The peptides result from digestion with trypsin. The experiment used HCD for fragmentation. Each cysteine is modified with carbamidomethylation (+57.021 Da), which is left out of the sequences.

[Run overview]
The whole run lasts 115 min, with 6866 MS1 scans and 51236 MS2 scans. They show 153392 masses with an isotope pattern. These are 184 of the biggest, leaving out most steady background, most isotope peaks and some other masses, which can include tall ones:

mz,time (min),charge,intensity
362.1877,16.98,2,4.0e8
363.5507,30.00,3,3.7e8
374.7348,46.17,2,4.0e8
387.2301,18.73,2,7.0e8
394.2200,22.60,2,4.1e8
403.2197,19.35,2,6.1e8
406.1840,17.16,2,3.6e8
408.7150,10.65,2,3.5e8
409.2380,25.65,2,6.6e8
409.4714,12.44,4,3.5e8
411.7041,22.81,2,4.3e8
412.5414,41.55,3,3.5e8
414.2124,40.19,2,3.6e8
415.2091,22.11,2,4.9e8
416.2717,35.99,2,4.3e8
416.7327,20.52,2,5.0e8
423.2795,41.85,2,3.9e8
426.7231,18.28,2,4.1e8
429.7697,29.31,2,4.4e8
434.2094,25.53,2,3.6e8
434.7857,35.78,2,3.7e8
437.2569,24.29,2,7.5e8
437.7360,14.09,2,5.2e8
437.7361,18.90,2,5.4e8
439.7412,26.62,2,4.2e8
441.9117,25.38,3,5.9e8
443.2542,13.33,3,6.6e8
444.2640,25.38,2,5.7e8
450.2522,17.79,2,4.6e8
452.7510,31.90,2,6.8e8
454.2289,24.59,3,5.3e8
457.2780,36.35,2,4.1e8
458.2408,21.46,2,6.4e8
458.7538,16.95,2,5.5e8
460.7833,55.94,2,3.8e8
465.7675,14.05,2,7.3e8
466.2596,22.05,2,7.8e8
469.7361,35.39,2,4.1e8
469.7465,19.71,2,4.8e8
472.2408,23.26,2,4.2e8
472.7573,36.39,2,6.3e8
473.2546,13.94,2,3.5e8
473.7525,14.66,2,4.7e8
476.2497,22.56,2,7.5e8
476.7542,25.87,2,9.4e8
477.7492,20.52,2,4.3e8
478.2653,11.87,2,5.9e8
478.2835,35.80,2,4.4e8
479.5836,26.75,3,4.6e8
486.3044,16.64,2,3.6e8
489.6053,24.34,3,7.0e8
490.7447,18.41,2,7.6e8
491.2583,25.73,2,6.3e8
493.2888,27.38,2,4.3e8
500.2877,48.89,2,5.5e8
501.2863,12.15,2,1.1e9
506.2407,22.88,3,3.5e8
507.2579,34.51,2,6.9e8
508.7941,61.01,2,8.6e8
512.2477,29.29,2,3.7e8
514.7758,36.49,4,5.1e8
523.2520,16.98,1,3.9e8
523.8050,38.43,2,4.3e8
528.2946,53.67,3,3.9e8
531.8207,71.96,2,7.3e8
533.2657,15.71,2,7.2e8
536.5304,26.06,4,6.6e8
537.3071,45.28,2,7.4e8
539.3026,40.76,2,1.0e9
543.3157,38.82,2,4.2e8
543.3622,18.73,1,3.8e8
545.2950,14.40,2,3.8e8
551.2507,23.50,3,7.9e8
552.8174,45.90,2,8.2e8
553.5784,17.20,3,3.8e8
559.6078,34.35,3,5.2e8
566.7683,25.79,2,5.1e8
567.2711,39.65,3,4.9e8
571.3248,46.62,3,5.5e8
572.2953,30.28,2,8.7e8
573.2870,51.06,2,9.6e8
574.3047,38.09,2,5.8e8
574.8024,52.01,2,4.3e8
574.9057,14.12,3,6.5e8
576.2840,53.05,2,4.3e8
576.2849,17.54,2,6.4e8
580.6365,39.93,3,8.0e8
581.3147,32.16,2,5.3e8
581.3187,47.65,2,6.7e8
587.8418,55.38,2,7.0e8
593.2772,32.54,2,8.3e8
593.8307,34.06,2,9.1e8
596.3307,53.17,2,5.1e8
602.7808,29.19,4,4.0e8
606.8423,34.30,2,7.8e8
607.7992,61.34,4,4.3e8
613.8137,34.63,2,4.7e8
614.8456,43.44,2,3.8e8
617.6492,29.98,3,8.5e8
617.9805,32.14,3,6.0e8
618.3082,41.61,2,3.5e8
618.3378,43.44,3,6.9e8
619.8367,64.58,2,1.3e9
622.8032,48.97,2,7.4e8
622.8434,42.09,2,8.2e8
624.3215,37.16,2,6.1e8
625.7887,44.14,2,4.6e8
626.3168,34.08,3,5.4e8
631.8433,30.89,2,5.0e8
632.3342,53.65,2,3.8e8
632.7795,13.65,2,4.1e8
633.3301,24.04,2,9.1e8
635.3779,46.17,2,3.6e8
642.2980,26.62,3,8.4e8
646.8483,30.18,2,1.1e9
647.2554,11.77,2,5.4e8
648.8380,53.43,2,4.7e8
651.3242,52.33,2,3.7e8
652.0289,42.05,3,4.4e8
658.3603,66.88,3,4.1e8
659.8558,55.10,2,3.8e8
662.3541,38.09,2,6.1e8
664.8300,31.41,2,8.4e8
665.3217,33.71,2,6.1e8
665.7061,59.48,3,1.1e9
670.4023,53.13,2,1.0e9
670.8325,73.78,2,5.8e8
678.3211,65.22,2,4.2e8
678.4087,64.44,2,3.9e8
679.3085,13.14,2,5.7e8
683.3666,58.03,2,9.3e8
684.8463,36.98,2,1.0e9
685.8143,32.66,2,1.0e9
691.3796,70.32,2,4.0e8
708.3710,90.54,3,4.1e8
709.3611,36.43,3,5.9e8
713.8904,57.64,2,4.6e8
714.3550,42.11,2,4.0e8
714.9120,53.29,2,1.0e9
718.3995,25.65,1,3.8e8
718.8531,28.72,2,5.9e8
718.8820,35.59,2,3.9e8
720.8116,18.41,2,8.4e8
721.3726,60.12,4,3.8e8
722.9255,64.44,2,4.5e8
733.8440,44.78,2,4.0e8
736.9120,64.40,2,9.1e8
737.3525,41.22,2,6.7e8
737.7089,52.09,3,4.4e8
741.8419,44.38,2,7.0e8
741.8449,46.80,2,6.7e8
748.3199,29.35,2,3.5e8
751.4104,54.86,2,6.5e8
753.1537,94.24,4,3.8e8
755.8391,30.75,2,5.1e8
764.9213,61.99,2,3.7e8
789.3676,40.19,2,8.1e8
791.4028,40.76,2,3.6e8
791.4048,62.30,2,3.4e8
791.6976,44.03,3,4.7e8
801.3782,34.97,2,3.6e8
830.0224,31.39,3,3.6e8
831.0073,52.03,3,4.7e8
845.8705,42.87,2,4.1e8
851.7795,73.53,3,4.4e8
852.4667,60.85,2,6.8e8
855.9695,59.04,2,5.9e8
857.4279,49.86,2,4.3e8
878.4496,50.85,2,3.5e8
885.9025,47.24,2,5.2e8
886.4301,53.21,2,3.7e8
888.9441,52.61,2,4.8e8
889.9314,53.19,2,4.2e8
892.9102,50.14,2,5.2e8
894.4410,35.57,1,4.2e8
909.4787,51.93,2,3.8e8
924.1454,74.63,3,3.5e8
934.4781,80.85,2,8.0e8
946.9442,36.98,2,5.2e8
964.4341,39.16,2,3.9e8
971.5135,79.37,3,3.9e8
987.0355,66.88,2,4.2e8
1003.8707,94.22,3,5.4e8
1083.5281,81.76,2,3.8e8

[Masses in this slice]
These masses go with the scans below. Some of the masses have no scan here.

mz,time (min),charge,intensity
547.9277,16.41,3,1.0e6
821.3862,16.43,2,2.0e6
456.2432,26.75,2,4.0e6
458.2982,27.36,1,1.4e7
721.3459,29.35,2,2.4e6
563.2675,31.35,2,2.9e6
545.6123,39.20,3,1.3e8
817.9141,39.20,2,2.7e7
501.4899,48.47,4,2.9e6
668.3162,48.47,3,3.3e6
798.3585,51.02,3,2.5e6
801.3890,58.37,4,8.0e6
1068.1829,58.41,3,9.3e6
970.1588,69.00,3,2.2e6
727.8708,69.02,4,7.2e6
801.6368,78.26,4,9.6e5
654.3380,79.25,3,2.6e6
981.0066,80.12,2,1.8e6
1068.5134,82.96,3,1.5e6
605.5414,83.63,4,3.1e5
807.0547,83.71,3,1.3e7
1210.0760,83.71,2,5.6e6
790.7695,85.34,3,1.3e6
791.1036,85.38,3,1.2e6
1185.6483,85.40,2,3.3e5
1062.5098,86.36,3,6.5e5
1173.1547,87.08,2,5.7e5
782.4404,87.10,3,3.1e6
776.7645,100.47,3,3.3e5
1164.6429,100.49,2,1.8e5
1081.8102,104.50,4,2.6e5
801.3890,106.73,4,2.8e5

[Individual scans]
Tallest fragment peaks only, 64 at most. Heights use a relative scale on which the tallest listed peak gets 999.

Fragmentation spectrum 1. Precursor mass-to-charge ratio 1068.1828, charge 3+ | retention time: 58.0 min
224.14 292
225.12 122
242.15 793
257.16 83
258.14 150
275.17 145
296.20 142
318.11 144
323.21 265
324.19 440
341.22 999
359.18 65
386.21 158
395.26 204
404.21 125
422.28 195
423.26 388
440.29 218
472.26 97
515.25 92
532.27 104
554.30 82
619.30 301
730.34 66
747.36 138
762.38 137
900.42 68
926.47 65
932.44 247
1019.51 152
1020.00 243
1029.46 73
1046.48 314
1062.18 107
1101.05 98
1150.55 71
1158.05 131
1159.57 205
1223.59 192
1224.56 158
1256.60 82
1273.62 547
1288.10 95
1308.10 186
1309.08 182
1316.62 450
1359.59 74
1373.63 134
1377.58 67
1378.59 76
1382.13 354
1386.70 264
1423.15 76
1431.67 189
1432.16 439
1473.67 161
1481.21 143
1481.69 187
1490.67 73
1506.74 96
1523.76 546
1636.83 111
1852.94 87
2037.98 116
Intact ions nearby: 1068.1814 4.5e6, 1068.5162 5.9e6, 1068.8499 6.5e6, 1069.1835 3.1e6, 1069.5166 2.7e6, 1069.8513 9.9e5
Candidate sequences:
* QLVVMGEMNYGENTIHININGQQSQEQK [99%]
Labelled peaks: 341.22 [b3], 242.15 [b2], 1273.62 [y11], 1523.76 [y13], 1316.62 [y23²⁺], 324.19 [b3-NH3], 1432.16 [y25²⁺+i], 423.26 [b4-NH3], 1382.13 [y24²⁺], 1046.48 [y9], 619.30 [y5], 224.14 [b2-H2O], 323.21 [b3-H2O], 1386.70 [y12], 932.44 [y8], 1020.00 [y18²⁺+i], 440.29 [b4], 1159.57 [y10], 422.28 [b4-H2O], 1223.59 [y21²⁺], 1431.67 [y25²⁺], 1308.10 [y23-NH3²⁺], 386.21 [y3-H2O], 1019.51 [y18²⁺], 258.14 [y2-NH3], 275.17 [y2], 318.11 [internal MGE], 1481.21 [y26²⁺], 747.36 [y6], 762.38 [y13²⁺], 1373.63 [y24-NH3²⁺], 1158.05 [y20²⁺], 404.21 [y3], 225.12 [b2-NH3], 2037.98 [y18], 1636.83 [y14], 1062.18 [precursor-H2O³⁺], 532.27 [y4], 1101.05 [y19²⁺], 1506.74 [y13-NH3], 1288.10 [y22²⁺], 515.25 [y4-NH3], 257.16 [y2-H2O], 554.30 [b5-NH3], 1256.60 [y11-NH3], 1423.15 [y25-NH3²⁺], 1029.46 [y9-NH3], 900.42 [b16-NH3²⁺], 730.34 [y6-NH3], 926.47 [y16²⁺]

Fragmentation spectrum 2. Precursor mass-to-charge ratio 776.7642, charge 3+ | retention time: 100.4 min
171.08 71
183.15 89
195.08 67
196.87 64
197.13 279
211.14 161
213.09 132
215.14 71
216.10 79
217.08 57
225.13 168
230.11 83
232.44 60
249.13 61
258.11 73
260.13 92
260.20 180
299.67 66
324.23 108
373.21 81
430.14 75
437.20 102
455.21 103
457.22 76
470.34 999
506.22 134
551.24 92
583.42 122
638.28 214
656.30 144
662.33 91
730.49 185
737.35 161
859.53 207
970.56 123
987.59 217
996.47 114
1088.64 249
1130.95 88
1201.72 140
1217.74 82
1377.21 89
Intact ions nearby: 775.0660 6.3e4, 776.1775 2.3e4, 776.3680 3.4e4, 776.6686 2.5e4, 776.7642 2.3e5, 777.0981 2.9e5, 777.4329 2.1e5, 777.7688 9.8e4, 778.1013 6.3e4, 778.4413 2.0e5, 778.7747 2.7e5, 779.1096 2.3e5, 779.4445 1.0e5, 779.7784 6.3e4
Candidate sequences:
* [Gln->pyro-Glu]-QLETNSVSTALITQEFLPLLK [99%]
Labelled peaks: 470.34 [y4], 197.13 [a2], 1088.64 [y9], 987.59 [y8], 638.28 [b6-H2O], 859.53 [y7], 730.49 [y6], 260.20 [y2], 225.13 [b2], 737.35 [b7-H2O], 211.14 [internal LP], 656.30 [b6], 1201.72 [y10], 506.22 [internal TQEF], 970.56 [y8-NH3], 583.42 [y5], 996.47 [b10-H2O], 324.23 [internal LPL], 455.21 [b4], 437.20 [b4-H2O], 260.13 [internal STA], 551.24 [b5-H2O], 183.15 [internal LP-CO], 230.11 [internal TQ], 373.21 [internal STAL], 216.10 [internal TN], 258.11 [internal QE], 215.14 [internal IT]

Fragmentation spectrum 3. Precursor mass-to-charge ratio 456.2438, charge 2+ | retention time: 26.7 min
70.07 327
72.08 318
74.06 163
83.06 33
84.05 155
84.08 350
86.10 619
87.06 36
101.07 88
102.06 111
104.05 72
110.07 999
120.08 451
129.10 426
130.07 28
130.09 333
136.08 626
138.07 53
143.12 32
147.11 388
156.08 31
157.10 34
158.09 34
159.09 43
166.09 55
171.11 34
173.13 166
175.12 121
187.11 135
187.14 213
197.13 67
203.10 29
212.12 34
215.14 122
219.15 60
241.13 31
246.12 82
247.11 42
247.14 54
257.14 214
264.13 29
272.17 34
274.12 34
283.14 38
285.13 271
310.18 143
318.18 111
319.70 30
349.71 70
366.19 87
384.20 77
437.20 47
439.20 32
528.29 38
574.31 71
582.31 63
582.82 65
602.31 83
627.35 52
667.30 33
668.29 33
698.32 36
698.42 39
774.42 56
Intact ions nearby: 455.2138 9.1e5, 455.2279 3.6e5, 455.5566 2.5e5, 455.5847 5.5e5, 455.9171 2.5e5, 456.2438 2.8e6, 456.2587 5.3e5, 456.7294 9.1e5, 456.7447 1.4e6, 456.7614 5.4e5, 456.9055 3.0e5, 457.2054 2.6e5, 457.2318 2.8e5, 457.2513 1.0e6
Candidate sequences:
* HFVAFYK [99%]
Labelled peaks: 110.07 [imm(H)], 136.08 [imm(Y)], 120.08 [imm(F)], 129.10 [y1-H2O], 147.11 [y1], 84.08 [imm(K-NH3)], 130.09 [y1-NH3], 72.08 [imm(V)], 285.13 [b2], 257.14 [a2], 310.18 [y2], 318.18 [internal FVA], 366.19 [b3-H2O], 602.31 [b5], 384.20 [b3], 574.31 [a5], 219.15 [internal FV-CO], 774.42 [y6], 247.14 [internal FV], 627.35 [y5], 528.29 [y4], 171.11 [internal VA], 143.12 [internal VA-CO]

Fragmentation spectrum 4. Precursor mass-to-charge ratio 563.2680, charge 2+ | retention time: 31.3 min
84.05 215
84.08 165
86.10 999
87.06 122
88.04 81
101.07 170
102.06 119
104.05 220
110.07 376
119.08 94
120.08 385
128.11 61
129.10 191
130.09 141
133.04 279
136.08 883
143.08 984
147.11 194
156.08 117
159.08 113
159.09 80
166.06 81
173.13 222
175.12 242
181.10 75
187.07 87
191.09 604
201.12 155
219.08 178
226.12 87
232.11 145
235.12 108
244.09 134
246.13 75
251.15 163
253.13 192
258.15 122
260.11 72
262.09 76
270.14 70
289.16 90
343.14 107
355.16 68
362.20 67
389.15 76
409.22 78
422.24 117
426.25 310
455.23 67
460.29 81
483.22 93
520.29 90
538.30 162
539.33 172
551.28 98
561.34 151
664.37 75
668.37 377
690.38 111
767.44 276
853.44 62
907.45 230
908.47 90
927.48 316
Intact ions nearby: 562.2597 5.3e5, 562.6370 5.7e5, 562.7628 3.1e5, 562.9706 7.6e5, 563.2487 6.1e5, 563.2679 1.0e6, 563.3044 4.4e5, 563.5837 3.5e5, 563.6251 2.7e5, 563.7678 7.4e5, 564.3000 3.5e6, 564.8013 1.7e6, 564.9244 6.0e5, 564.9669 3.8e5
Candidate sequences:
* SMDQIEFQK [85%]
Labelled peaks: 86.10 [imm(L/I)], 191.09 [a2], 120.08 [imm(F)], 907.45 [y7], 104.05 [imm(M)], 84.05 [imm(E-H2O)], 147.11 [y1], 129.10 [y1-H2O], 219.08 [b2], 101.07 [imm(Q)], 84.08 [imm(K-NH3)], 130.09 [y1-NH3], 258.15 [y2-NH3], 102.06 [imm(E)], 422.24 [y3], 551.28 [y4], 88.04 [imm(D)], 664.37 [y5]

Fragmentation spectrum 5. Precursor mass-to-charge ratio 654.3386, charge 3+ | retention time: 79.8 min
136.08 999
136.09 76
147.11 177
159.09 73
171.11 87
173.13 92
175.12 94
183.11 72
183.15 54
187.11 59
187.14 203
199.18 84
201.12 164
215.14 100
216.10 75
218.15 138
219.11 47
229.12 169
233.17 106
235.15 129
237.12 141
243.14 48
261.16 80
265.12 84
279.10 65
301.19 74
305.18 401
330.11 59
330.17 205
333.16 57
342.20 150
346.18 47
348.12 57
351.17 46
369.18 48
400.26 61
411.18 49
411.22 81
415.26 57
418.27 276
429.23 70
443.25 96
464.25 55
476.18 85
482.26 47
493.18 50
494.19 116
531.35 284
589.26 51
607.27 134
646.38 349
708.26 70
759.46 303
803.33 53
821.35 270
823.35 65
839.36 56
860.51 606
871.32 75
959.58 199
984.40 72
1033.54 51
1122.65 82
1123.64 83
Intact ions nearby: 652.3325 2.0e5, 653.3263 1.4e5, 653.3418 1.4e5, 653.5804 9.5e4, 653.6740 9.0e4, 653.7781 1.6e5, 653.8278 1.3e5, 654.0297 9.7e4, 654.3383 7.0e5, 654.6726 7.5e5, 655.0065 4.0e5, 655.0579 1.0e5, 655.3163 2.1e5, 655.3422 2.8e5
Candidate sequences:
* IGGTYDMTYVTLDILSAK [99%]
Labelled peaks: 136.08 [imm(Y)], 860.51 [y8], 305.18 [y3], 646.38 [y6], 759.46 [y7], 531.35 [y5], 418.27 [y4], 821.35 [b8-H2O], 330.17 [internal TLD], 187.14 [internal TL-CO], 959.58 [y9], 147.11 [y1], 229.12 [internal LD], 201.12 [y2-NH3], 342.20 [internal LDI], 237.12 [internal TY-CO], 218.15 [y2], 607.27 [b6], 215.14 [internal TL], 443.25 [internal TLDI], 171.11 [b2], 265.12 [internal TY], 1122.65 [y10], 216.10 [internal GGT], 429.23 [internal VTLD], 279.10 [internal YD], 400.26 [y4-H2O], 330.11 [internal DMT-H2O], 348.12 [internal DMT], 839.36 [b8], 589.26 [b6-H2O]

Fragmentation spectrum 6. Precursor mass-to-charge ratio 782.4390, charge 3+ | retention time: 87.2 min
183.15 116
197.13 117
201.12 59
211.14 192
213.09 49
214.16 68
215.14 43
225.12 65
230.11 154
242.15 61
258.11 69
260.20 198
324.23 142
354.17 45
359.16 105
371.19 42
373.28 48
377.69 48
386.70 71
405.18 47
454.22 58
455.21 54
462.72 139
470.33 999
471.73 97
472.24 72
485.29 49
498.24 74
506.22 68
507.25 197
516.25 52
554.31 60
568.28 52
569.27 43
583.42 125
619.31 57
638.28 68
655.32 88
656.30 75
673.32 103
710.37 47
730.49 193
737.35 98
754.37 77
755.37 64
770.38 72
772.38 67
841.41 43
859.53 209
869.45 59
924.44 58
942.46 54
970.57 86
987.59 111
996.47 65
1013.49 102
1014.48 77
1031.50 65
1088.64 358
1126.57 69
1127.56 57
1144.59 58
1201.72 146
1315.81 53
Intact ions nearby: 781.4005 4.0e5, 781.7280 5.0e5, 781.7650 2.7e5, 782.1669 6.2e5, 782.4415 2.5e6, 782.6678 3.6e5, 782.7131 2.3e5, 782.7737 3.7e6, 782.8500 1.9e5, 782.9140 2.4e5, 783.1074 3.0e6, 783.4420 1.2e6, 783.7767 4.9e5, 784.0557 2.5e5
Against scan 2, this peptide measures about 17.02 Da heavier. Shared peaks include that scan's y2, y4, y5, y6, y7, y8, y9 and y10. Moved by the same mass: that scan's b2 to 242.15, b4 to 472.24, b6 to 673.32.
Candidate sequences:
* QLETNSVSTALITQEFLPLLK [99%]
Labelled peaks: 470.33 [y4], 1088.64 [y9], 859.53 [y7], 260.20 [y2], 730.49 [y6], 211.14 [internal LP], 230.11 [internal TQ], 1201.72 [y10], 324.23 [internal LPL], 583.42 [y5], 197.13 [internal IT-H2O], 183.15 [internal LP-CO], 987.59 [y8], 359.16 [internal TQE], 673.32 [b6], 1013.49 [b10-H2O], 970.57 [y8-NH3], 1014.48 [b10-NH3], 754.37 [b7-H2O], 656.30 [b6-NH3], 472.24 [b4], 1126.57 [b11-H2O], 258.11 [internal QE], 506.22 [internal TQEF], 214.16 [a2], 772.38 [b7], 225.12 [b2-NH3], 1031.50 [b10], 755.37 [b7-NH3], 242.15 [b2], 1144.59 [b11], 1127.56 [b11-NH3], 455.21 [b4-NH3], 568.28 [b5-H2O], 485.29 [y8-H2O²⁺], 373.28 [y3], 405.18 [internal QEF], 354.17 [b3-NH3], 215.14 [internal IT], 841.41 [b8-H2O], 371.19 [b3]

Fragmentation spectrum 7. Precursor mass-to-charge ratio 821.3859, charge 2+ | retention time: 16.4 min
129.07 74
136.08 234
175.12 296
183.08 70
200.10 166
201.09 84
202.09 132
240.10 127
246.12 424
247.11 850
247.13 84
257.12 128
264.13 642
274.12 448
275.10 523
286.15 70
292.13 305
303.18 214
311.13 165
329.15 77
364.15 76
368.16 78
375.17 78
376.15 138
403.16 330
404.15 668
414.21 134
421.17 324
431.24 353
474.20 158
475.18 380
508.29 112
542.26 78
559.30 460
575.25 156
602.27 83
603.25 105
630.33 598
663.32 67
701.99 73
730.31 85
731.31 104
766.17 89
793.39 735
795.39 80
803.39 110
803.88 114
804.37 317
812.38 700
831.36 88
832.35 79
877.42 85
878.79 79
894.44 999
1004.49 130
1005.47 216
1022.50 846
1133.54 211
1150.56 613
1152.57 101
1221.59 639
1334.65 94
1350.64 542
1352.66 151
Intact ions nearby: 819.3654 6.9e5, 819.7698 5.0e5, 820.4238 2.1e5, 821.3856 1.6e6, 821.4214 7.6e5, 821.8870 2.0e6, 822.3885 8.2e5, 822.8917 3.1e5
Candidate sequences:
* QYEAQQTYAQQQR [99%]
Labelled peaks: 894.44 [y7], 1022.50 [y8], 793.39 [y6], 812.38 [precursor-H2O²⁺], 404.15 [b3-NH3], 264.13 [a2], 1221.59 [y10], 1150.56 [y9], 630.33 [y5], 1350.64 [y11], 275.10 [b2-NH3], 559.30 [y4], 274.12 [b2-H2O], 475.18 [b4-NH3], 431.24 [y3], 403.16 [b3-H2O], 421.17 [b3], 292.13 [b2], 175.12 [y1], 136.08 [imm(Y)], 1005.47 [y8-NH3], 303.18 [y2], 1133.54 [y9-NH3], 200.10 [internal AQ], 311.13 [internal EAQ-H2O], 474.20 [b4-H2O], 414.21 [y3-NH3], 1004.49 [y8-H2O], 257.12 [internal QQ], 731.31 [b6-NH3], 831.36 [b7-H2O], 877.42 [y7-NH3], 201.09 [internal EA], 832.35 [b7-NH3], 542.26 [y4-NH3], 329.15 [internal EAQ], 364.15 [internal YEA], 183.08 [internal EA-H2O], 286.15 [y2-NH3]

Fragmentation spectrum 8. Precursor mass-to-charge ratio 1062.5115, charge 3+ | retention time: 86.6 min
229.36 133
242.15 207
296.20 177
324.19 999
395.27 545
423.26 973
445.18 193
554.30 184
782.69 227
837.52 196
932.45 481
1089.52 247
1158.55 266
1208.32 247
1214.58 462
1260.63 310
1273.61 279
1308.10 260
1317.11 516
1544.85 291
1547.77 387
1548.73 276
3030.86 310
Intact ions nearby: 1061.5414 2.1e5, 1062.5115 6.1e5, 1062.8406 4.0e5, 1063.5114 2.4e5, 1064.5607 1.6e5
Candidate sequences:
* QLVVMGEMNYGEN[Ammonia-loss]TIHININGQQSQEQK [15%]
* QLVVMGEMN[Ammonia-loss]YGENTIHININGQQSQEQK [15%]
These differ only in where the modification sits.
Labelled peaks for the first candidate: 324.19 [b3-NH3], 423.26 [b4-NH3], 932.45 [y8], 1273.61 [y11], 1308.10 [y23²⁺], 242.15 [b2], 554.30 [b5-NH3]

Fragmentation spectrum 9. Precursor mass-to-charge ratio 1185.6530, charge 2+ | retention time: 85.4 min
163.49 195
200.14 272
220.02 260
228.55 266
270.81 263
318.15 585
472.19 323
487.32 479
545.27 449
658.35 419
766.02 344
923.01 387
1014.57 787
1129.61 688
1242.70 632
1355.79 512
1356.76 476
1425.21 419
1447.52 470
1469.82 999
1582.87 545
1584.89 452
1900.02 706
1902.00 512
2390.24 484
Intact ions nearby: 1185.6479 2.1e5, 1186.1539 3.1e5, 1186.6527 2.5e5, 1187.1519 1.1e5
Candidate sequences:
* VLNGSPGYINILDGLNGWQLVK [90%]
Labelled peaks: 1469.82 [y13], 1014.57 [y9], 1900.02 [y17], 1129.61 [y10], 1242.70 [y11], 318.15 [internal PGY], 1582.87 [y14], 1355.79 [y12], 487.32 [y4], 545.27 [internal PGYIN], 658.35 [internal PGYINI]

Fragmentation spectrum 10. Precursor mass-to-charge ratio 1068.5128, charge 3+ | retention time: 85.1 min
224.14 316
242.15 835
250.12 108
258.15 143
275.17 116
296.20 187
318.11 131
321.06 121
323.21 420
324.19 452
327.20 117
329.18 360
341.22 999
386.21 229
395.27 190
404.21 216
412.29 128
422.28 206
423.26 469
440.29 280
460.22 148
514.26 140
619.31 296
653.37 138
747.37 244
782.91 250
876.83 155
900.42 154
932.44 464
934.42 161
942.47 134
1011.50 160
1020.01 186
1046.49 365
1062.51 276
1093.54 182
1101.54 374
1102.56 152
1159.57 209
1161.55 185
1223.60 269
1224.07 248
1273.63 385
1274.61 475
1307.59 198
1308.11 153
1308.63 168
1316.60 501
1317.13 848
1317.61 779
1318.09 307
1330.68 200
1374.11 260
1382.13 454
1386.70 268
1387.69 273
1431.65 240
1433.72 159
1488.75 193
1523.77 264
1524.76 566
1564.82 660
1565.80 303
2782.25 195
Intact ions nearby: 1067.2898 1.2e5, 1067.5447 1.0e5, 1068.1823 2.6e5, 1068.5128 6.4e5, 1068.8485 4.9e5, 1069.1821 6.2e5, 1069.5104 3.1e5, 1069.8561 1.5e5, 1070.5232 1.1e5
Candidate sequences:
* QLVVMGEMNYGENTIHIN[Deamidated]INGQQSQEQK [35%]
* QLVVMGEMNYGEN[Deamidated]TIHININGQQSQEQK [30%]
* QLVVMGEMNYGENTIHININGQQSQEQK via the M+1 peak [25%]
Labelled peaks for the first candidate: 341.22 [b3], 242.15 [b2], 1524.76 [y13], 1274.61 [y11], 423.26 [b4-NH3], 932.44 [y8], 324.19 [b3-NH3], 323.21 [b3-H2O], 1101.54 [y19²⁺], 1046.49 [y9], 329.18 [internal NTI], 224.14 [b2-H2O], 619.31 [y5], 440.29 [b4], 1062.51 [precursor-H2O³⁺], 1387.69 [y12], 1374.11 [y24-NH3²⁺], 1224.07 [y21²⁺], 747.37 [y6], 386.21 [y3-H2O], 404.21 [y3], 1159.57 [y10], 422.28 [b4-H2O], 2782.25 [b25-H2O], 1020.01 [y18²⁺], 900.42 [b16-NH3²⁺], 1308.11 [y23-H2O²⁺], 258.15 [y2-NH3], 514.26 [y4-H2O], 318.11 [internal MGE], 275.17 [y2]

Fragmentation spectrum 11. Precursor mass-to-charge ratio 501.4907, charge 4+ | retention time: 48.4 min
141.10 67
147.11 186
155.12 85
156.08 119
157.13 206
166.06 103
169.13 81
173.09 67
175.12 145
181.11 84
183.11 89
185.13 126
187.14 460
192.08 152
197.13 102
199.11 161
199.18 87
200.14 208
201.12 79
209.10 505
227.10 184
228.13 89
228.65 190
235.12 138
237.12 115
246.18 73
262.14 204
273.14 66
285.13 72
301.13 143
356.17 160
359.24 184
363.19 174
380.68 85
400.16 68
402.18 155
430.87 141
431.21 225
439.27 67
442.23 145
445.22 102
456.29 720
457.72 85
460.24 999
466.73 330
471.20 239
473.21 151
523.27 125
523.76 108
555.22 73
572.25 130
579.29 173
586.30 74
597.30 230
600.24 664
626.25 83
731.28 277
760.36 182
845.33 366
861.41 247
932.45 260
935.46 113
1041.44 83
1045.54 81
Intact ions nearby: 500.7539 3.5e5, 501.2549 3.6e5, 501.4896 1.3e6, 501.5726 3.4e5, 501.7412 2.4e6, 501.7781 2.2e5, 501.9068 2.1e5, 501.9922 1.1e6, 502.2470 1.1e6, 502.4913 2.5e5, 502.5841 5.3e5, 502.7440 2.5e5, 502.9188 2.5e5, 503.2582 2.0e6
Candidate sequences:
* AHFDEMNILATYHPTDK [99%]
Labelled peaks: 460.24 [y4], 600.24 [b5], 209.10 [b2], 845.33 [b7], 466.73 [y8²⁺], 731.28 [b6], 932.45 [y8], 861.41 [y7], 471.20 [b4], 597.30 [y5], 431.21 [y7²⁺], 200.14 [internal NI-CO], 157.13 [internal LA-CO], 262.14 [y2], 147.11 [y1], 760.36 [y6], 363.19 [y3], 579.29 [y5-H2O], 199.11 [internal PT], 356.17 [b3], 402.18 [internal TYH], 473.21 [internal ATYH], 442.23 [y4-H2O], 301.13 [internal YH], 235.12 [internal HP], 572.25 [a5], 185.13 [internal LA], 523.27 [y9²⁺], 228.13 [internal NI], 380.68 [y6²⁺], 457.72 [y8-H2O²⁺], 181.11 [a2], 1045.54 [y9], 285.13 [internal HF], 400.16 [internal HFD], 173.09 [y3-H2O²⁺], 273.14 [internal YH-CO]

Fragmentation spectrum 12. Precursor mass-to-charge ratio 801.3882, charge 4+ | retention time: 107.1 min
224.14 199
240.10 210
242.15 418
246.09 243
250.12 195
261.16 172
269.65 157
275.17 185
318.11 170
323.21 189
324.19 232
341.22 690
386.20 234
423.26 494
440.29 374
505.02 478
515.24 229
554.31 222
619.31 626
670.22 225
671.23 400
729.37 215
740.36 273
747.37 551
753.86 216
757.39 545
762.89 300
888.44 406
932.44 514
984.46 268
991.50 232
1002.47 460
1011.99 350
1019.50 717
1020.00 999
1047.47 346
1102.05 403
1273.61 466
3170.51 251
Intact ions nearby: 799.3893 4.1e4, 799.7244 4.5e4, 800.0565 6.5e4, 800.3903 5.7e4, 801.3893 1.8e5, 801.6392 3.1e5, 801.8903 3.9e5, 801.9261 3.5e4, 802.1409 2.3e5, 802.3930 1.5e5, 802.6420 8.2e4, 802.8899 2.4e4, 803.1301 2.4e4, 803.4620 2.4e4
The same neutral mass as scan 1, at another charge, but 49 min later. The peaks in common include that scan's b3, b4, y2, y5, y6, y8, y11 and y18²⁺.
Candidate sequences:
* QLVVMGEMNYGENTIHININGQQSQEQK [90%]
Labelled peaks: 1020.00 [y18²⁺+i], 1019.50 [y18²⁺], 341.22 [b3], 619.31 [y5], 747.37 [y6], 757.39 [b7], 932.44 [y8], 423.26 [b4-NH3], 1273.61 [y11], 1002.47 [b9], 242.15 [b2], 888.44 [b8], 440.29 [b4], 740.36 [b7-NH3], 984.46 [b9-H2O], 246.09 [internal MN], 386.20 [y3-H2O], 324.19 [b3-NH3], 515.24 [y4-NH3], 554.31 [b5-NH3], 753.86 [y13-NH3²⁺], 224.14 [b2-H2O], 323.21 [b3-H2O], 275.17 [y2], 318.11 [internal MGE]

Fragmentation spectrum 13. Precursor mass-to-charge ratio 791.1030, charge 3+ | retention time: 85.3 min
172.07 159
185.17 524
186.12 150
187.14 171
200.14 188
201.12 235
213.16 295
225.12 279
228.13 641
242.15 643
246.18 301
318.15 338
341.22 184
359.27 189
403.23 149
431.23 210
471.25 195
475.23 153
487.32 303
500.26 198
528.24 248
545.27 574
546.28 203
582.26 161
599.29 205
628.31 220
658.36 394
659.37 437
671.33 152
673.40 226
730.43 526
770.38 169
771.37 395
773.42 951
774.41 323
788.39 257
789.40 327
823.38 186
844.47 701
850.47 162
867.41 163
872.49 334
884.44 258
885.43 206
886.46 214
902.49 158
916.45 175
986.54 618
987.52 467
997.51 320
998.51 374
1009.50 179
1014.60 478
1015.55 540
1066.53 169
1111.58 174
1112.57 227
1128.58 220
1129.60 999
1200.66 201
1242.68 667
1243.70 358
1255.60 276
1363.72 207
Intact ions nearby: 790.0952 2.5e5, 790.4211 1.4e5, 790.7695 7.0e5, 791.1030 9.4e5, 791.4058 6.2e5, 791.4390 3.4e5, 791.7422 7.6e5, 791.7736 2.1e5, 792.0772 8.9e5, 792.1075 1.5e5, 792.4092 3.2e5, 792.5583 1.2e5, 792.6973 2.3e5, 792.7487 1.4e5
Candidate sequences:
* VLNGSPGYINILDGLNGWQLVK via the M+1 peak [99%]
Labelled peaks: 1129.60 [y10], 844.47 [y7], 1242.68 [y11], 545.27 [internal PGYIN], 730.43 [y6], 185.17 [a2], 771.37 [b8-NH3], 998.51 [b10-H2O+i], 318.15 [internal PGY], 789.40 [b8+i], 997.51 [b10-H2O], 487.32 [y4], 246.18 [y2], 213.16 [b2], 884.44 [b9-NH3], 788.39 [b8], 1112.57 [y10-NH3], 673.40 [y5], 431.23 [internal PGYI], 471.25 [b5], 359.27 [y3], 341.22 [internal INI], 1111.58 [b11-NH3], 770.38 [b8-H2O]

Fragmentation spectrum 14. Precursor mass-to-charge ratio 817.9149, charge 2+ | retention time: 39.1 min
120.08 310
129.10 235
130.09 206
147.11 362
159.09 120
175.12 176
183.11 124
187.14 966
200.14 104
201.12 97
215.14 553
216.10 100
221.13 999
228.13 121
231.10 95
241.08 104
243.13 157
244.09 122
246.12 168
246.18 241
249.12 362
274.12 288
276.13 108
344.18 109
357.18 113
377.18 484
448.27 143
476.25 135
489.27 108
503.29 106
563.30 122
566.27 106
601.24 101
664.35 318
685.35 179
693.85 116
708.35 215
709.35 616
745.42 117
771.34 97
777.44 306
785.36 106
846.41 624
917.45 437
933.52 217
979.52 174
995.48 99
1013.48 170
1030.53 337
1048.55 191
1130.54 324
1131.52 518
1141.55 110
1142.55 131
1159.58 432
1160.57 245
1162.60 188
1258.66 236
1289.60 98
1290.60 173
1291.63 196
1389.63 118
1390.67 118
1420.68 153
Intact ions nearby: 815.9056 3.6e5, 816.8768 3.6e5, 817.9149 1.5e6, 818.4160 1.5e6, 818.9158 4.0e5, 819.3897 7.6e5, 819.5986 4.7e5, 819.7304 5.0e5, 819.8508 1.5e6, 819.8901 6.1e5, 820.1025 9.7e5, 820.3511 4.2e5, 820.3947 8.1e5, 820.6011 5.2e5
Candidate sequences:
* TFQVELAHGYNEVK [99%]
Labelled peaks: 221.13 [a2], 846.41 [y7], 709.35 [y6], 215.14 [internal EL-CO], 377.18 [b3], 917.45 [y8], 1159.58 [y10], 147.11 [y1], 249.12 [b2], 1030.53 [y9], 120.08 [imm(F)], 246.18 [y2], 129.10 [y1-H2O], 130.09 [y1-NH3], 685.35 [y12-NH3²⁺], 243.13 [internal EL], 476.25 [b4], 1142.55 [y10-NH3], 244.09 [internal NE], 228.13 [internal QV], 1389.63 [b12], 693.85 [y12²⁺], 357.18 [internal QVE], 489.27 [y4], 276.13 [internal FQ], 200.14 [internal QV-CO], 216.10 [internal NE-CO]

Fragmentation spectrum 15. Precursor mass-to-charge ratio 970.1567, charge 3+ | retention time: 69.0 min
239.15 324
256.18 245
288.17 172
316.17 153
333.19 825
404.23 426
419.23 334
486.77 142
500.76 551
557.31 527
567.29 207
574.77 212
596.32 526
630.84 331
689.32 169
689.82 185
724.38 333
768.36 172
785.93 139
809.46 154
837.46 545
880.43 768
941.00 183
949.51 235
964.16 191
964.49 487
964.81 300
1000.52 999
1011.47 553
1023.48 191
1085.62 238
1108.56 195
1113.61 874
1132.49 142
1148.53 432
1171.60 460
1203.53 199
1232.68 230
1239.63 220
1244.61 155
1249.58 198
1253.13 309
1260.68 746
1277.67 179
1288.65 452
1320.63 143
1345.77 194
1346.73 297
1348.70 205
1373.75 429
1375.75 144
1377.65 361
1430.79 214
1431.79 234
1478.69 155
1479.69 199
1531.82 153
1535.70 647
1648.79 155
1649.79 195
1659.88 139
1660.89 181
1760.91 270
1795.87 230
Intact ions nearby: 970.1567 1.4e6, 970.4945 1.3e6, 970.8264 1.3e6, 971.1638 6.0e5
Candidate sequences:
* VRPQDQLYLFLGTGATHMGQQYAWK [99%]
Labelled peaks: 1000.52 [b8], 1113.61 [b9], 333.19 [y2], 880.43 [y7], 1260.68 [b10], 1535.70 [y14], 1011.47 [y8], 500.76 [b8²⁺], 837.46 [b7], 557.31 [b9²⁺], 596.32 [b5], 964.49 [precursor-NH3³⁺], 1171.60 [b21²⁺], 1288.65 [b23²⁺], 1148.53 [y9], 1373.75 [b11], 404.23 [y3], 1377.65 [y12], 419.23 [b7²⁺], 724.38 [b6], 630.84 [b10²⁺], 239.15 [b2-NH3], 1253.13 [b22²⁺], 1760.91 [b16], 256.18 [b2], 1085.62 [a9], 949.51 [b17²⁺], 1431.79 [b12+i], 1795.87 [y16], 1232.68 [a10], 1430.79 [b12], 574.77 [y9²⁺], 567.29 [y4], 1479.69 [y13+i], 1249.58 [y10], 1649.79 [y15+i], 1345.77 [a11], 964.16 [precursor-H2O³⁺], 689.82 [y12²⁺+i], 941.00 [b17-NH3²⁺], 1660.89 [b15+i], 768.36 [y14²⁺], 689.32 [y12²⁺], 1648.79 [y15], 1244.61 [b22-NH3²⁺], 1478.69 [y13], 809.46 [a7], 1531.82 [b13], 316.17 [y2-NH3], 1320.63 [y11], 785.93 [b14-H2O²⁺], 1659.88 [b15]

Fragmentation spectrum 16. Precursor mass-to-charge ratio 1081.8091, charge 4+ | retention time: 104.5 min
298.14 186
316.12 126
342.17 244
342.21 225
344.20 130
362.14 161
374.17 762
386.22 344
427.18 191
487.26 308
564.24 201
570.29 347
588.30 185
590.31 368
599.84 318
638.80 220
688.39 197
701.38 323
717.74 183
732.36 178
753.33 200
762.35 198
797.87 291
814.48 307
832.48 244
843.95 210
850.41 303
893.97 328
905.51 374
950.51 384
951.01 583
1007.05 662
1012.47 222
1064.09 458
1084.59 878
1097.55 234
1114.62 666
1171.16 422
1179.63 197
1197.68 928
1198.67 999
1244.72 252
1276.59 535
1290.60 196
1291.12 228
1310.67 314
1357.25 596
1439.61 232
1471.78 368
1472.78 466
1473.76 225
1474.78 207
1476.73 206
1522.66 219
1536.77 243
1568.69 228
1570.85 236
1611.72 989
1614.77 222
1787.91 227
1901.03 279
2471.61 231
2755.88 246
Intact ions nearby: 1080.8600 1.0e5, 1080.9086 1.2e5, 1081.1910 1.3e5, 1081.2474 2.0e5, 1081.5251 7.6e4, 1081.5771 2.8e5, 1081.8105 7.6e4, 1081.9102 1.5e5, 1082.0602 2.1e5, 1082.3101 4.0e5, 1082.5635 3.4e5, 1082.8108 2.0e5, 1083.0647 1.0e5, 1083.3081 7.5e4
Candidate sequences:
* NNLELEHPDVDYTAPEFLTLIITDVGAMKPEAVGEELIK [90%]
Labelled peaks: 1611.72 [b14], 1084.59 [y10], 374.17 [internal PEF], 1007.05 [y19²⁺], 1357.25 [y25²⁺], 951.01 [y18²⁺+i], 1276.59 [b11], 1472.78 [y14+i], 950.51 [y18²⁺], 1471.78 [y14], 893.97 [y17²⁺], 487.26 [internal PEFL], 850.41 [b7], 342.17 [b3], 1570.85 [y15], 638.80 [b11²⁺], 1522.66 [b13-H2O], 762.35 [b13-NH3²⁺], 688.39 [y6], 427.18 [internal PDVD], 298.14 [internal APE], 588.30 [internal PEFLT]

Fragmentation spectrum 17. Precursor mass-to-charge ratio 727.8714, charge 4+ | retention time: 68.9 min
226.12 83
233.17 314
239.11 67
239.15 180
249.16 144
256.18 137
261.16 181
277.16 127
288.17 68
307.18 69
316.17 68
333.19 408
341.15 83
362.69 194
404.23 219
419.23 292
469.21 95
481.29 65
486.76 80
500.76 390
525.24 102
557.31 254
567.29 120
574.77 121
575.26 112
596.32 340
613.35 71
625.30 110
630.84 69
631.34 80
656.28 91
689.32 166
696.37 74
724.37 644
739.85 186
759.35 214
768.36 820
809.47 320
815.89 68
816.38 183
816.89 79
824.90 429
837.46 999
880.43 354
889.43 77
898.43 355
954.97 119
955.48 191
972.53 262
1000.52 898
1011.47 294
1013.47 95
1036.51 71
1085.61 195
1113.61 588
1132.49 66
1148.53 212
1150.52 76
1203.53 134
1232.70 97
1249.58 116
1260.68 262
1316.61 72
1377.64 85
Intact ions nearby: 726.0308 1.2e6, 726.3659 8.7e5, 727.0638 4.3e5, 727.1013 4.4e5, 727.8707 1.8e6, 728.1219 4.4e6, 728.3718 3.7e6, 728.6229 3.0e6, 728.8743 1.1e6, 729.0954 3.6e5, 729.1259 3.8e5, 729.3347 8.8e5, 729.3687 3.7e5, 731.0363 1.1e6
The same neutral mass as scan 15, at another charge and at about the same time. Shared peaks include that scan's y7, y8, y9, y9²⁺, y10, y12, y12²⁺ and y14²⁺.
Candidate sequences:
* VRPQDQLYLFLGTGATHMGQQYAWK [99%]
Labelled peaks: 837.46 [b7], 1000.52 [b8], 768.36 [y14²⁺], 724.37 [b6], 1113.61 [b9], 824.90 [y15²⁺], 333.19 [y2], 500.76 [b8²⁺], 898.43 [y16²⁺], 880.43 [y7], 596.32 [b5], 809.47 [a7], 233.17 [internal LF-CO], 1011.47 [y8], 419.23 [b7²⁺], 1260.68 [b10], 972.53 [a8], 557.31 [b9²⁺], 404.23 [y3], 759.35 [y14-H2O²⁺], 1148.53 [y9], 1085.61 [a9], 362.69 [b6²⁺], 955.48 [y17²⁺+i], 739.85 [y13²⁺], 261.16 [internal LF], 239.15 [b2-NH3], 689.32 [y12²⁺], 249.16 [internal LY-CO], 256.18 [b2], 277.16 [internal LY], 574.77 [y9²⁺], 567.29 [y4], 954.97 [y17²⁺], 1249.58 [y10], 625.30 [y10²⁺], 469.21 [internal PQDQ], 1377.64 [y12], 226.12 [internal PQ], 341.15 [internal PQD], 631.34 [b10²⁺+i], 889.43 [y16-H2O²⁺], 1036.51 [y18²⁺], 630.84 [b10²⁺], 815.89 [y15-H2O²⁺], 316.17 [y2-NH3], 239.11 [internal TH], 481.29 [b4]

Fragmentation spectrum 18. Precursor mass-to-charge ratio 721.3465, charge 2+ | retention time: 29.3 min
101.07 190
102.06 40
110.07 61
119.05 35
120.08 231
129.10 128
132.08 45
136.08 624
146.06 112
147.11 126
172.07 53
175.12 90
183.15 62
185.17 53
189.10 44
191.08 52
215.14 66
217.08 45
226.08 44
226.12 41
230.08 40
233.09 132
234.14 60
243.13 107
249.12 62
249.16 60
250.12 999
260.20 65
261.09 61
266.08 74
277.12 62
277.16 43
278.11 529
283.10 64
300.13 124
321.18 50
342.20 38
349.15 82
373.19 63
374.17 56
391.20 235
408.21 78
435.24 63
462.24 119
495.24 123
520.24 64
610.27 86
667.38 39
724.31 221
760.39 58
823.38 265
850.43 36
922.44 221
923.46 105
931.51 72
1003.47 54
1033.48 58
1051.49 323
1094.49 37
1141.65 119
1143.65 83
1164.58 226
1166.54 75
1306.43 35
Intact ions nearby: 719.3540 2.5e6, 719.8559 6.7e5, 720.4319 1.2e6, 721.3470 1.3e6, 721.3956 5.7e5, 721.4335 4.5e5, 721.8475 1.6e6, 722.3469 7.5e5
Candidate sequences:
* NYIEVVNDSSSSK [99%]
Labelled peaks: 250.12 [a2], 136.08 [imm(Y)], 278.11 [b2], 1051.49 [y10], 823.38 [y8], 391.20 [b3], 1164.58 [y11], 922.44 [y9], 724.31 [y7], 129.10 [y1-H2O], 147.11 [y1], 495.24 [y5], 243.13 [internal IE], 610.27 [y6], 408.21 [y4], 215.14 [internal IE-CO], 520.24 [b4], 373.19 [b3-H2O], 261.09 [b2-NH3], 234.14 [y2], 249.16 [internal YI-CO], 1033.48 [y10-H2O], 374.17 [b3-NH3], 321.18 [y3], 277.16 [internal YI], 102.06 [imm(E)], 230.08 [internal ND], 342.20 [internal IEV]

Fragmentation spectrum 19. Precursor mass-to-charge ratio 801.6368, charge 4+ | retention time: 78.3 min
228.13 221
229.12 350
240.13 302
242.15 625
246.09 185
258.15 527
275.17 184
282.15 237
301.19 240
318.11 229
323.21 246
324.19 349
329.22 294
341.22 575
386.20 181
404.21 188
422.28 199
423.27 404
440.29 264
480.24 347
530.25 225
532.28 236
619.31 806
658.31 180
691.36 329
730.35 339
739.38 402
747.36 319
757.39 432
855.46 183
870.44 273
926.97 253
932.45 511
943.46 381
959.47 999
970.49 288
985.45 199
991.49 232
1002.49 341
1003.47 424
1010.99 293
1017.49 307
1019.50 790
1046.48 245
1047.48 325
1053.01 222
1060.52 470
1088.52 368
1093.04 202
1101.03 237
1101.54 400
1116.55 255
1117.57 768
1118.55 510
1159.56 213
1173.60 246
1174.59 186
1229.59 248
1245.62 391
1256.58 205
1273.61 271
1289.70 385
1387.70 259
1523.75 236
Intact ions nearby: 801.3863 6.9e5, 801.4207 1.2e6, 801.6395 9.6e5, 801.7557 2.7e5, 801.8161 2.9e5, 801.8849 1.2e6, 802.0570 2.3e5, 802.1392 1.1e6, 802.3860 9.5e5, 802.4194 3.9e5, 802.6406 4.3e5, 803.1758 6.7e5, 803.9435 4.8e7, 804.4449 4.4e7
Candidate sequences:
* QLVVMGEMNYGENTIHININGQQSQEQK via the M+1 peak [45%]
* QLVVMGEMN[Deamidated]YGENTIHININGQQSQEQK [35%]
* QLVVMGEMNYGEN[Deamidated]TIHININGQQSQEQK [10%]
Labelled peaks for the first candidate: 619.31 [y5], 1019.50 [y18²⁺], 242.15 [b2], 341.22 [b3], 258.15 [y2-NH3], 932.45 [y8], 757.39 [b7], 739.38 [b7-H2O], 324.19 [b3-NH3], 1002.49 [b9], 730.35 [y6-NH3], 1047.48 [y9+i], 747.36 [y6], 1010.99 [y18-NH3²⁺], 1273.61 [y11], 440.29 [b4], 323.21 [b3-H2O], 1046.48 [y9], 1101.03 [y19²⁺], 532.28 [y4], 1523.75 [y13], 318.11 [internal MGE], 228.13 [internal IN], 1159.56 [y10], 1256.58 [y11-NH3], 422.28 [b4-H2O], 985.45 [b9-NH3], 404.21 [y3], 246.09 [internal MN], 275.17 [y2], 386.20 [y3-H2O]

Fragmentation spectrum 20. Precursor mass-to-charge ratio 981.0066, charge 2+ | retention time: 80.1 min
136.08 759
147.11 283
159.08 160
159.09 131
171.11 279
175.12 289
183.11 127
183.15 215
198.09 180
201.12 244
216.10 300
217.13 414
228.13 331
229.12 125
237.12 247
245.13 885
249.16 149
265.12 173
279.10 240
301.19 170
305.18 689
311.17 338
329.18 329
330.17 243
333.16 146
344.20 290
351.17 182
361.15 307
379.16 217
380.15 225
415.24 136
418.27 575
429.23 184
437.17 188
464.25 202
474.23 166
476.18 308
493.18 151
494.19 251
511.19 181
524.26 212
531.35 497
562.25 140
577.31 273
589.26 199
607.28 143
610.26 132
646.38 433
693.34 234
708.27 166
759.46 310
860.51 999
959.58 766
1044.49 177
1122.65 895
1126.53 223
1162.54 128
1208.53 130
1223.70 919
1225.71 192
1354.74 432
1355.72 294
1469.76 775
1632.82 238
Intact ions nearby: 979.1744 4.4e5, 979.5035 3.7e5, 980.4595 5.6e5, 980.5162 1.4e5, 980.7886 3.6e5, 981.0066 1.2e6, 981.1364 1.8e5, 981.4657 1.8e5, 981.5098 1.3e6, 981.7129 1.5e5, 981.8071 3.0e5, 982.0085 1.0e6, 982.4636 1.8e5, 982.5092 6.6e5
Same neutral mass as scan 5, in a different charge state and at about the same time. The peaks in common include scan 5's y3, y4, y5, y6, y7, y8, y9 and y10.
Candidate sequences:
* IGGTYDMTYVTLDILSAK [99%]
Labelled peaks: 860.51 [y8], 1223.70 [y11], 1122.65 [y10], 1469.76 [y13], 959.58 [y9], 136.08 [imm(Y)], 305.18 [y3], 418.27 [y4], 531.35 [y5], 646.38 [y6], 1354.74 [y12], 311.17 [b4-H2O], 228.13 [b3], 329.18 [b4], 759.46 [y7], 216.10 [internal GGT], 147.11 [y1], 171.11 [b2], 237.12 [internal TY-CO], 201.12 [y2-NH3], 330.17 [internal TLD], 279.10 [internal YD], 1632.82 [y14], 380.15 [internal TYD], 379.16 [internal GGTY], 589.26 [b6-H2O], 437.17 [internal GTYD], 511.19 [internal TYDM], 198.09 [internal GGT-H2O], 265.12 [internal TY], 301.19 [a4], 474.23 [b5-H2O], 159.08 [internal GT], 229.12 [internal LD]

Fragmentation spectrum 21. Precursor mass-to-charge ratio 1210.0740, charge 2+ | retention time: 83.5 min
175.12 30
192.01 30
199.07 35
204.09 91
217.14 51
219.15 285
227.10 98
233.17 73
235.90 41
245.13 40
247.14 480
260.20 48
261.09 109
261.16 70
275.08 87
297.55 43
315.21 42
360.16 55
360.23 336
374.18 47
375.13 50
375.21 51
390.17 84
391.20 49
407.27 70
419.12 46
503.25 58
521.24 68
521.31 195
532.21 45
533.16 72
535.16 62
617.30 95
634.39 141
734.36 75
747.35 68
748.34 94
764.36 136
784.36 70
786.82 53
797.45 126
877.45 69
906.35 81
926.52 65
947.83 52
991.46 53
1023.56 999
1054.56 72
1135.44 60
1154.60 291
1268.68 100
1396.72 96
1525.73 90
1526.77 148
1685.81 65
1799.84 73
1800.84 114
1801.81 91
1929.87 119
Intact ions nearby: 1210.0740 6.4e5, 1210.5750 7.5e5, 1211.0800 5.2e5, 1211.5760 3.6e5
Candidate sequences:
* VFIMENCEELMPEYLNFIK [99%]
Labelled peaks: 1023.56 [y8], 247.14 [b2], 360.23 [b3], 1154.60 [y9], 219.15 [a2], 521.31 [y4], 634.39 [y5], 764.36 [internal PEYLNF], 797.45 [y6], 1800.84 [y14+i], 261.09 [internal ME], 227.10 [internal PE], 1396.72 [y11], 617.30 [internal PEYLN], 275.08 [internal NC], 390.17 [internal PEY], 734.36 [b6], 233.17 [internal FI-CO], 1799.84 [y14], 533.16 [internal ENCE], 261.16 [internal FI], 407.27 [y3], 521.24 [internal FIME], 1685.81 [y13], 535.16 [internal MENC], 1135.44 [b9-NH3], 503.25 [internal PEYL], 217.14 [internal IM-CO], 375.13 [internal MEN], 260.20 [y2], 419.12 [internal CEE], 245.13 [internal IM]

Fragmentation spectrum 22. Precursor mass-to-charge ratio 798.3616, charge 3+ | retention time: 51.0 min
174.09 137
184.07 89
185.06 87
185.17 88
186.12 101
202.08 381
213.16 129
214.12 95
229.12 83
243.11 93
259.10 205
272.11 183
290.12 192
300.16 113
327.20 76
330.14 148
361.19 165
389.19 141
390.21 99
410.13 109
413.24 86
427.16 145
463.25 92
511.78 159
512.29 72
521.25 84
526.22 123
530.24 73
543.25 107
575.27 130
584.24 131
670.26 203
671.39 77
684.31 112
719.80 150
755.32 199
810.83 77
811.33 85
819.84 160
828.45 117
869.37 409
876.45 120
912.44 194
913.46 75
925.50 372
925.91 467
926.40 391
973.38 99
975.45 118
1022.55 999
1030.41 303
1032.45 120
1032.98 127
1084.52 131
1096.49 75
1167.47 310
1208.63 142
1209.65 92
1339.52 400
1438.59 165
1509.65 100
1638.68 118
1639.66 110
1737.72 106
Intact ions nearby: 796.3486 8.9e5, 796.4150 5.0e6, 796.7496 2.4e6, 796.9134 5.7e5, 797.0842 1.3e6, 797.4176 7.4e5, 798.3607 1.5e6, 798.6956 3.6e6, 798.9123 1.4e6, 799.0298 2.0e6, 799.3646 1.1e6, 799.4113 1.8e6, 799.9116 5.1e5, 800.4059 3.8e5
Candidate sequences:
* NSGANVIVEAVGDHGCEYMTGGR [99%]
Labelled peaks: 925.91 [y17²⁺], 869.37 [y16²⁺], 1339.52 [y12], 202.08 [b2], 1167.47 [y10], 1030.41 [y9], 259.10 [b3], 670.26 [y12²⁺], 755.32 [y14²⁺], 290.12 [internal MTG], 272.11 [internal MTG-H2O], 1438.59 [y13], 819.84 [y15²⁺], 719.80 [y13²⁺], 330.14 [b4], 427.16 [b5-NH3], 174.09 [a2], 584.24 [y10²⁺], 213.16 [internal VI], 526.22 [b6-NH3], 975.45 [y18²⁺], 1638.68 [y15], 300.16 [internal VEA], 684.31 [y6], 543.25 [b6], 1737.72 [y16], 186.12 [internal NV-CO], 390.21 [y4], 973.38 [y8], 214.12 [internal NV], 243.11 [internal GAN], 184.07 [b2-H2O], 185.17 [internal VI-CO], 185.06 [b2-NH3], 413.24 [internal IVEA], 811.33 [y15-NH3²⁺], 521.25 [y5], 229.12 [internal VE], 810.83 [y15-H2O²⁺], 327.20 [internal NVI], 1096.49 [y21²⁺]

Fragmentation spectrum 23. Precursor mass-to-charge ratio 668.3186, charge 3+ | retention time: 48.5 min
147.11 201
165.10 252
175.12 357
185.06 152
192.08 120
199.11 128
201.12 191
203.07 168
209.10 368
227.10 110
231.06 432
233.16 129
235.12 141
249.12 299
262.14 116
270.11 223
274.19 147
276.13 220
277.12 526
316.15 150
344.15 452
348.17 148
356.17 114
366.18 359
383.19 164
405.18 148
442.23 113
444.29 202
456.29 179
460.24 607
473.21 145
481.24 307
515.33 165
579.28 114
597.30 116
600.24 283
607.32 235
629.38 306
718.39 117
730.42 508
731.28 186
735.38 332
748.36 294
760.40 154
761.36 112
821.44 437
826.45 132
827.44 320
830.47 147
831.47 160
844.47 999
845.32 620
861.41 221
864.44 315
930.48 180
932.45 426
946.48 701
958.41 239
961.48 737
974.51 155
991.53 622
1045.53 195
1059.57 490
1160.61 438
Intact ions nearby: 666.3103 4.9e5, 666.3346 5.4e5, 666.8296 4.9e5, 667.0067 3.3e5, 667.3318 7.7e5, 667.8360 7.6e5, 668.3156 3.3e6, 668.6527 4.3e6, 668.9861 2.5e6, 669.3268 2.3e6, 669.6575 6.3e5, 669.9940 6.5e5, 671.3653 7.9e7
The same neutral mass as scan 11, in a different charge state and at about the same time. Recurring here: that scan's b7, y1, y2, y4, y5, y7, y8 and y9.
Candidate sequences:
* AHFDEMNILATYHPTDK [99%]
Labelled peaks: 845.32 [b7], 460.24 [y4], 932.45 [y8], 209.10 [b2], 600.24 [b5], 958.41 [b8], 861.41 [y7], 147.11 [y1], 1045.53 [y9], 731.28 [b6], 473.21 [internal ATYH], 262.14 [y2], 597.30 [y5], 579.28 [y5-H2O], 356.17 [b3], 442.23 [y4-H2O]

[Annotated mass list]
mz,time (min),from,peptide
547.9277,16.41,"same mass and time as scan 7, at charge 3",QYEAQQTYAQQQR
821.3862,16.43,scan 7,QYEAQQTYAQQQR
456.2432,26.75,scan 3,HFVAFYK
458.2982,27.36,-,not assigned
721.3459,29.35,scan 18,NYIEVVNDSSSSK
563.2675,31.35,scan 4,SMDQIEFQK
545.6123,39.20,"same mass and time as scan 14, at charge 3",TFQVELAHGYNEVK
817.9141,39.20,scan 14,TFQVELAHGYNEVK
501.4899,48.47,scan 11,AHFDEMNILATYHPTDK
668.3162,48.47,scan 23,AHFDEMNILATYHPTDK
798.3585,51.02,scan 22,NSGANVIVEAVGDHGCEYMTGGR
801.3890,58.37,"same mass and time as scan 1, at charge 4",QLVVMGEMNYGENTIHININGQQSQEQK
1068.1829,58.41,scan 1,QLVVMGEMNYGENTIHININGQQSQEQK
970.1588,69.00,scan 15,VRPQDQLYLFLGTGATHMGQQYAWK
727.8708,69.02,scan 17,VRPQDQLYLFLGTGATHMGQQYAWK
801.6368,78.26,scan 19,QLVVMGEMNYGENTIHININGQQSQEQK via the M+1 peak (modification uncertain)
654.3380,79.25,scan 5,IGGTYDMTYVTLDILSAK
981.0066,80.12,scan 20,IGGTYDMTYVTLDILSAK
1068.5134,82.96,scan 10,QLVVMGEMNYGENTIHIN[Deamidated]INGQQSQEQK (modification uncertain)
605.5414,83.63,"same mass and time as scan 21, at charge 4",VFIMENCEELMPEYLNFIK
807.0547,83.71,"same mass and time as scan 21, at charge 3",VFIMENCEELMPEYLNFIK
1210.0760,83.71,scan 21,VFIMENCEELMPEYLNFIK
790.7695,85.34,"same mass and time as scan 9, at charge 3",VLNGSPGYINILDGLNGWQLVK
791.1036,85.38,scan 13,VLNGSPGYINILDGLNGWQLVK via the M+1 peak
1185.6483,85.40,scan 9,VLNGSPGYINILDGLNGWQLVK
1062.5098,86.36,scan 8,QLVVMGEMNYGEN[Ammonia-loss]TIHININGQQSQEQK (only a guess)
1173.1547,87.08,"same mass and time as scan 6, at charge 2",QLETNSVSTALITQEFLPLLK
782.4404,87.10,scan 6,QLETNSVSTALITQEFLPLLK
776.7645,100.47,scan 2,[Gln->pyro-Glu]-QLETNSVSTALITQEFLPLLK
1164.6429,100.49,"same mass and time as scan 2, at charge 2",[Gln->pyro-Glu]-QLETNSVSTALITQEFLPLLK
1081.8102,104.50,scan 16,NNLELEHPDVDYTAPEFLTLIITDVGAMKPEAVGEELIK
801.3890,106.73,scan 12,QLVVMGEMNYGENTIHININGQQSQEQK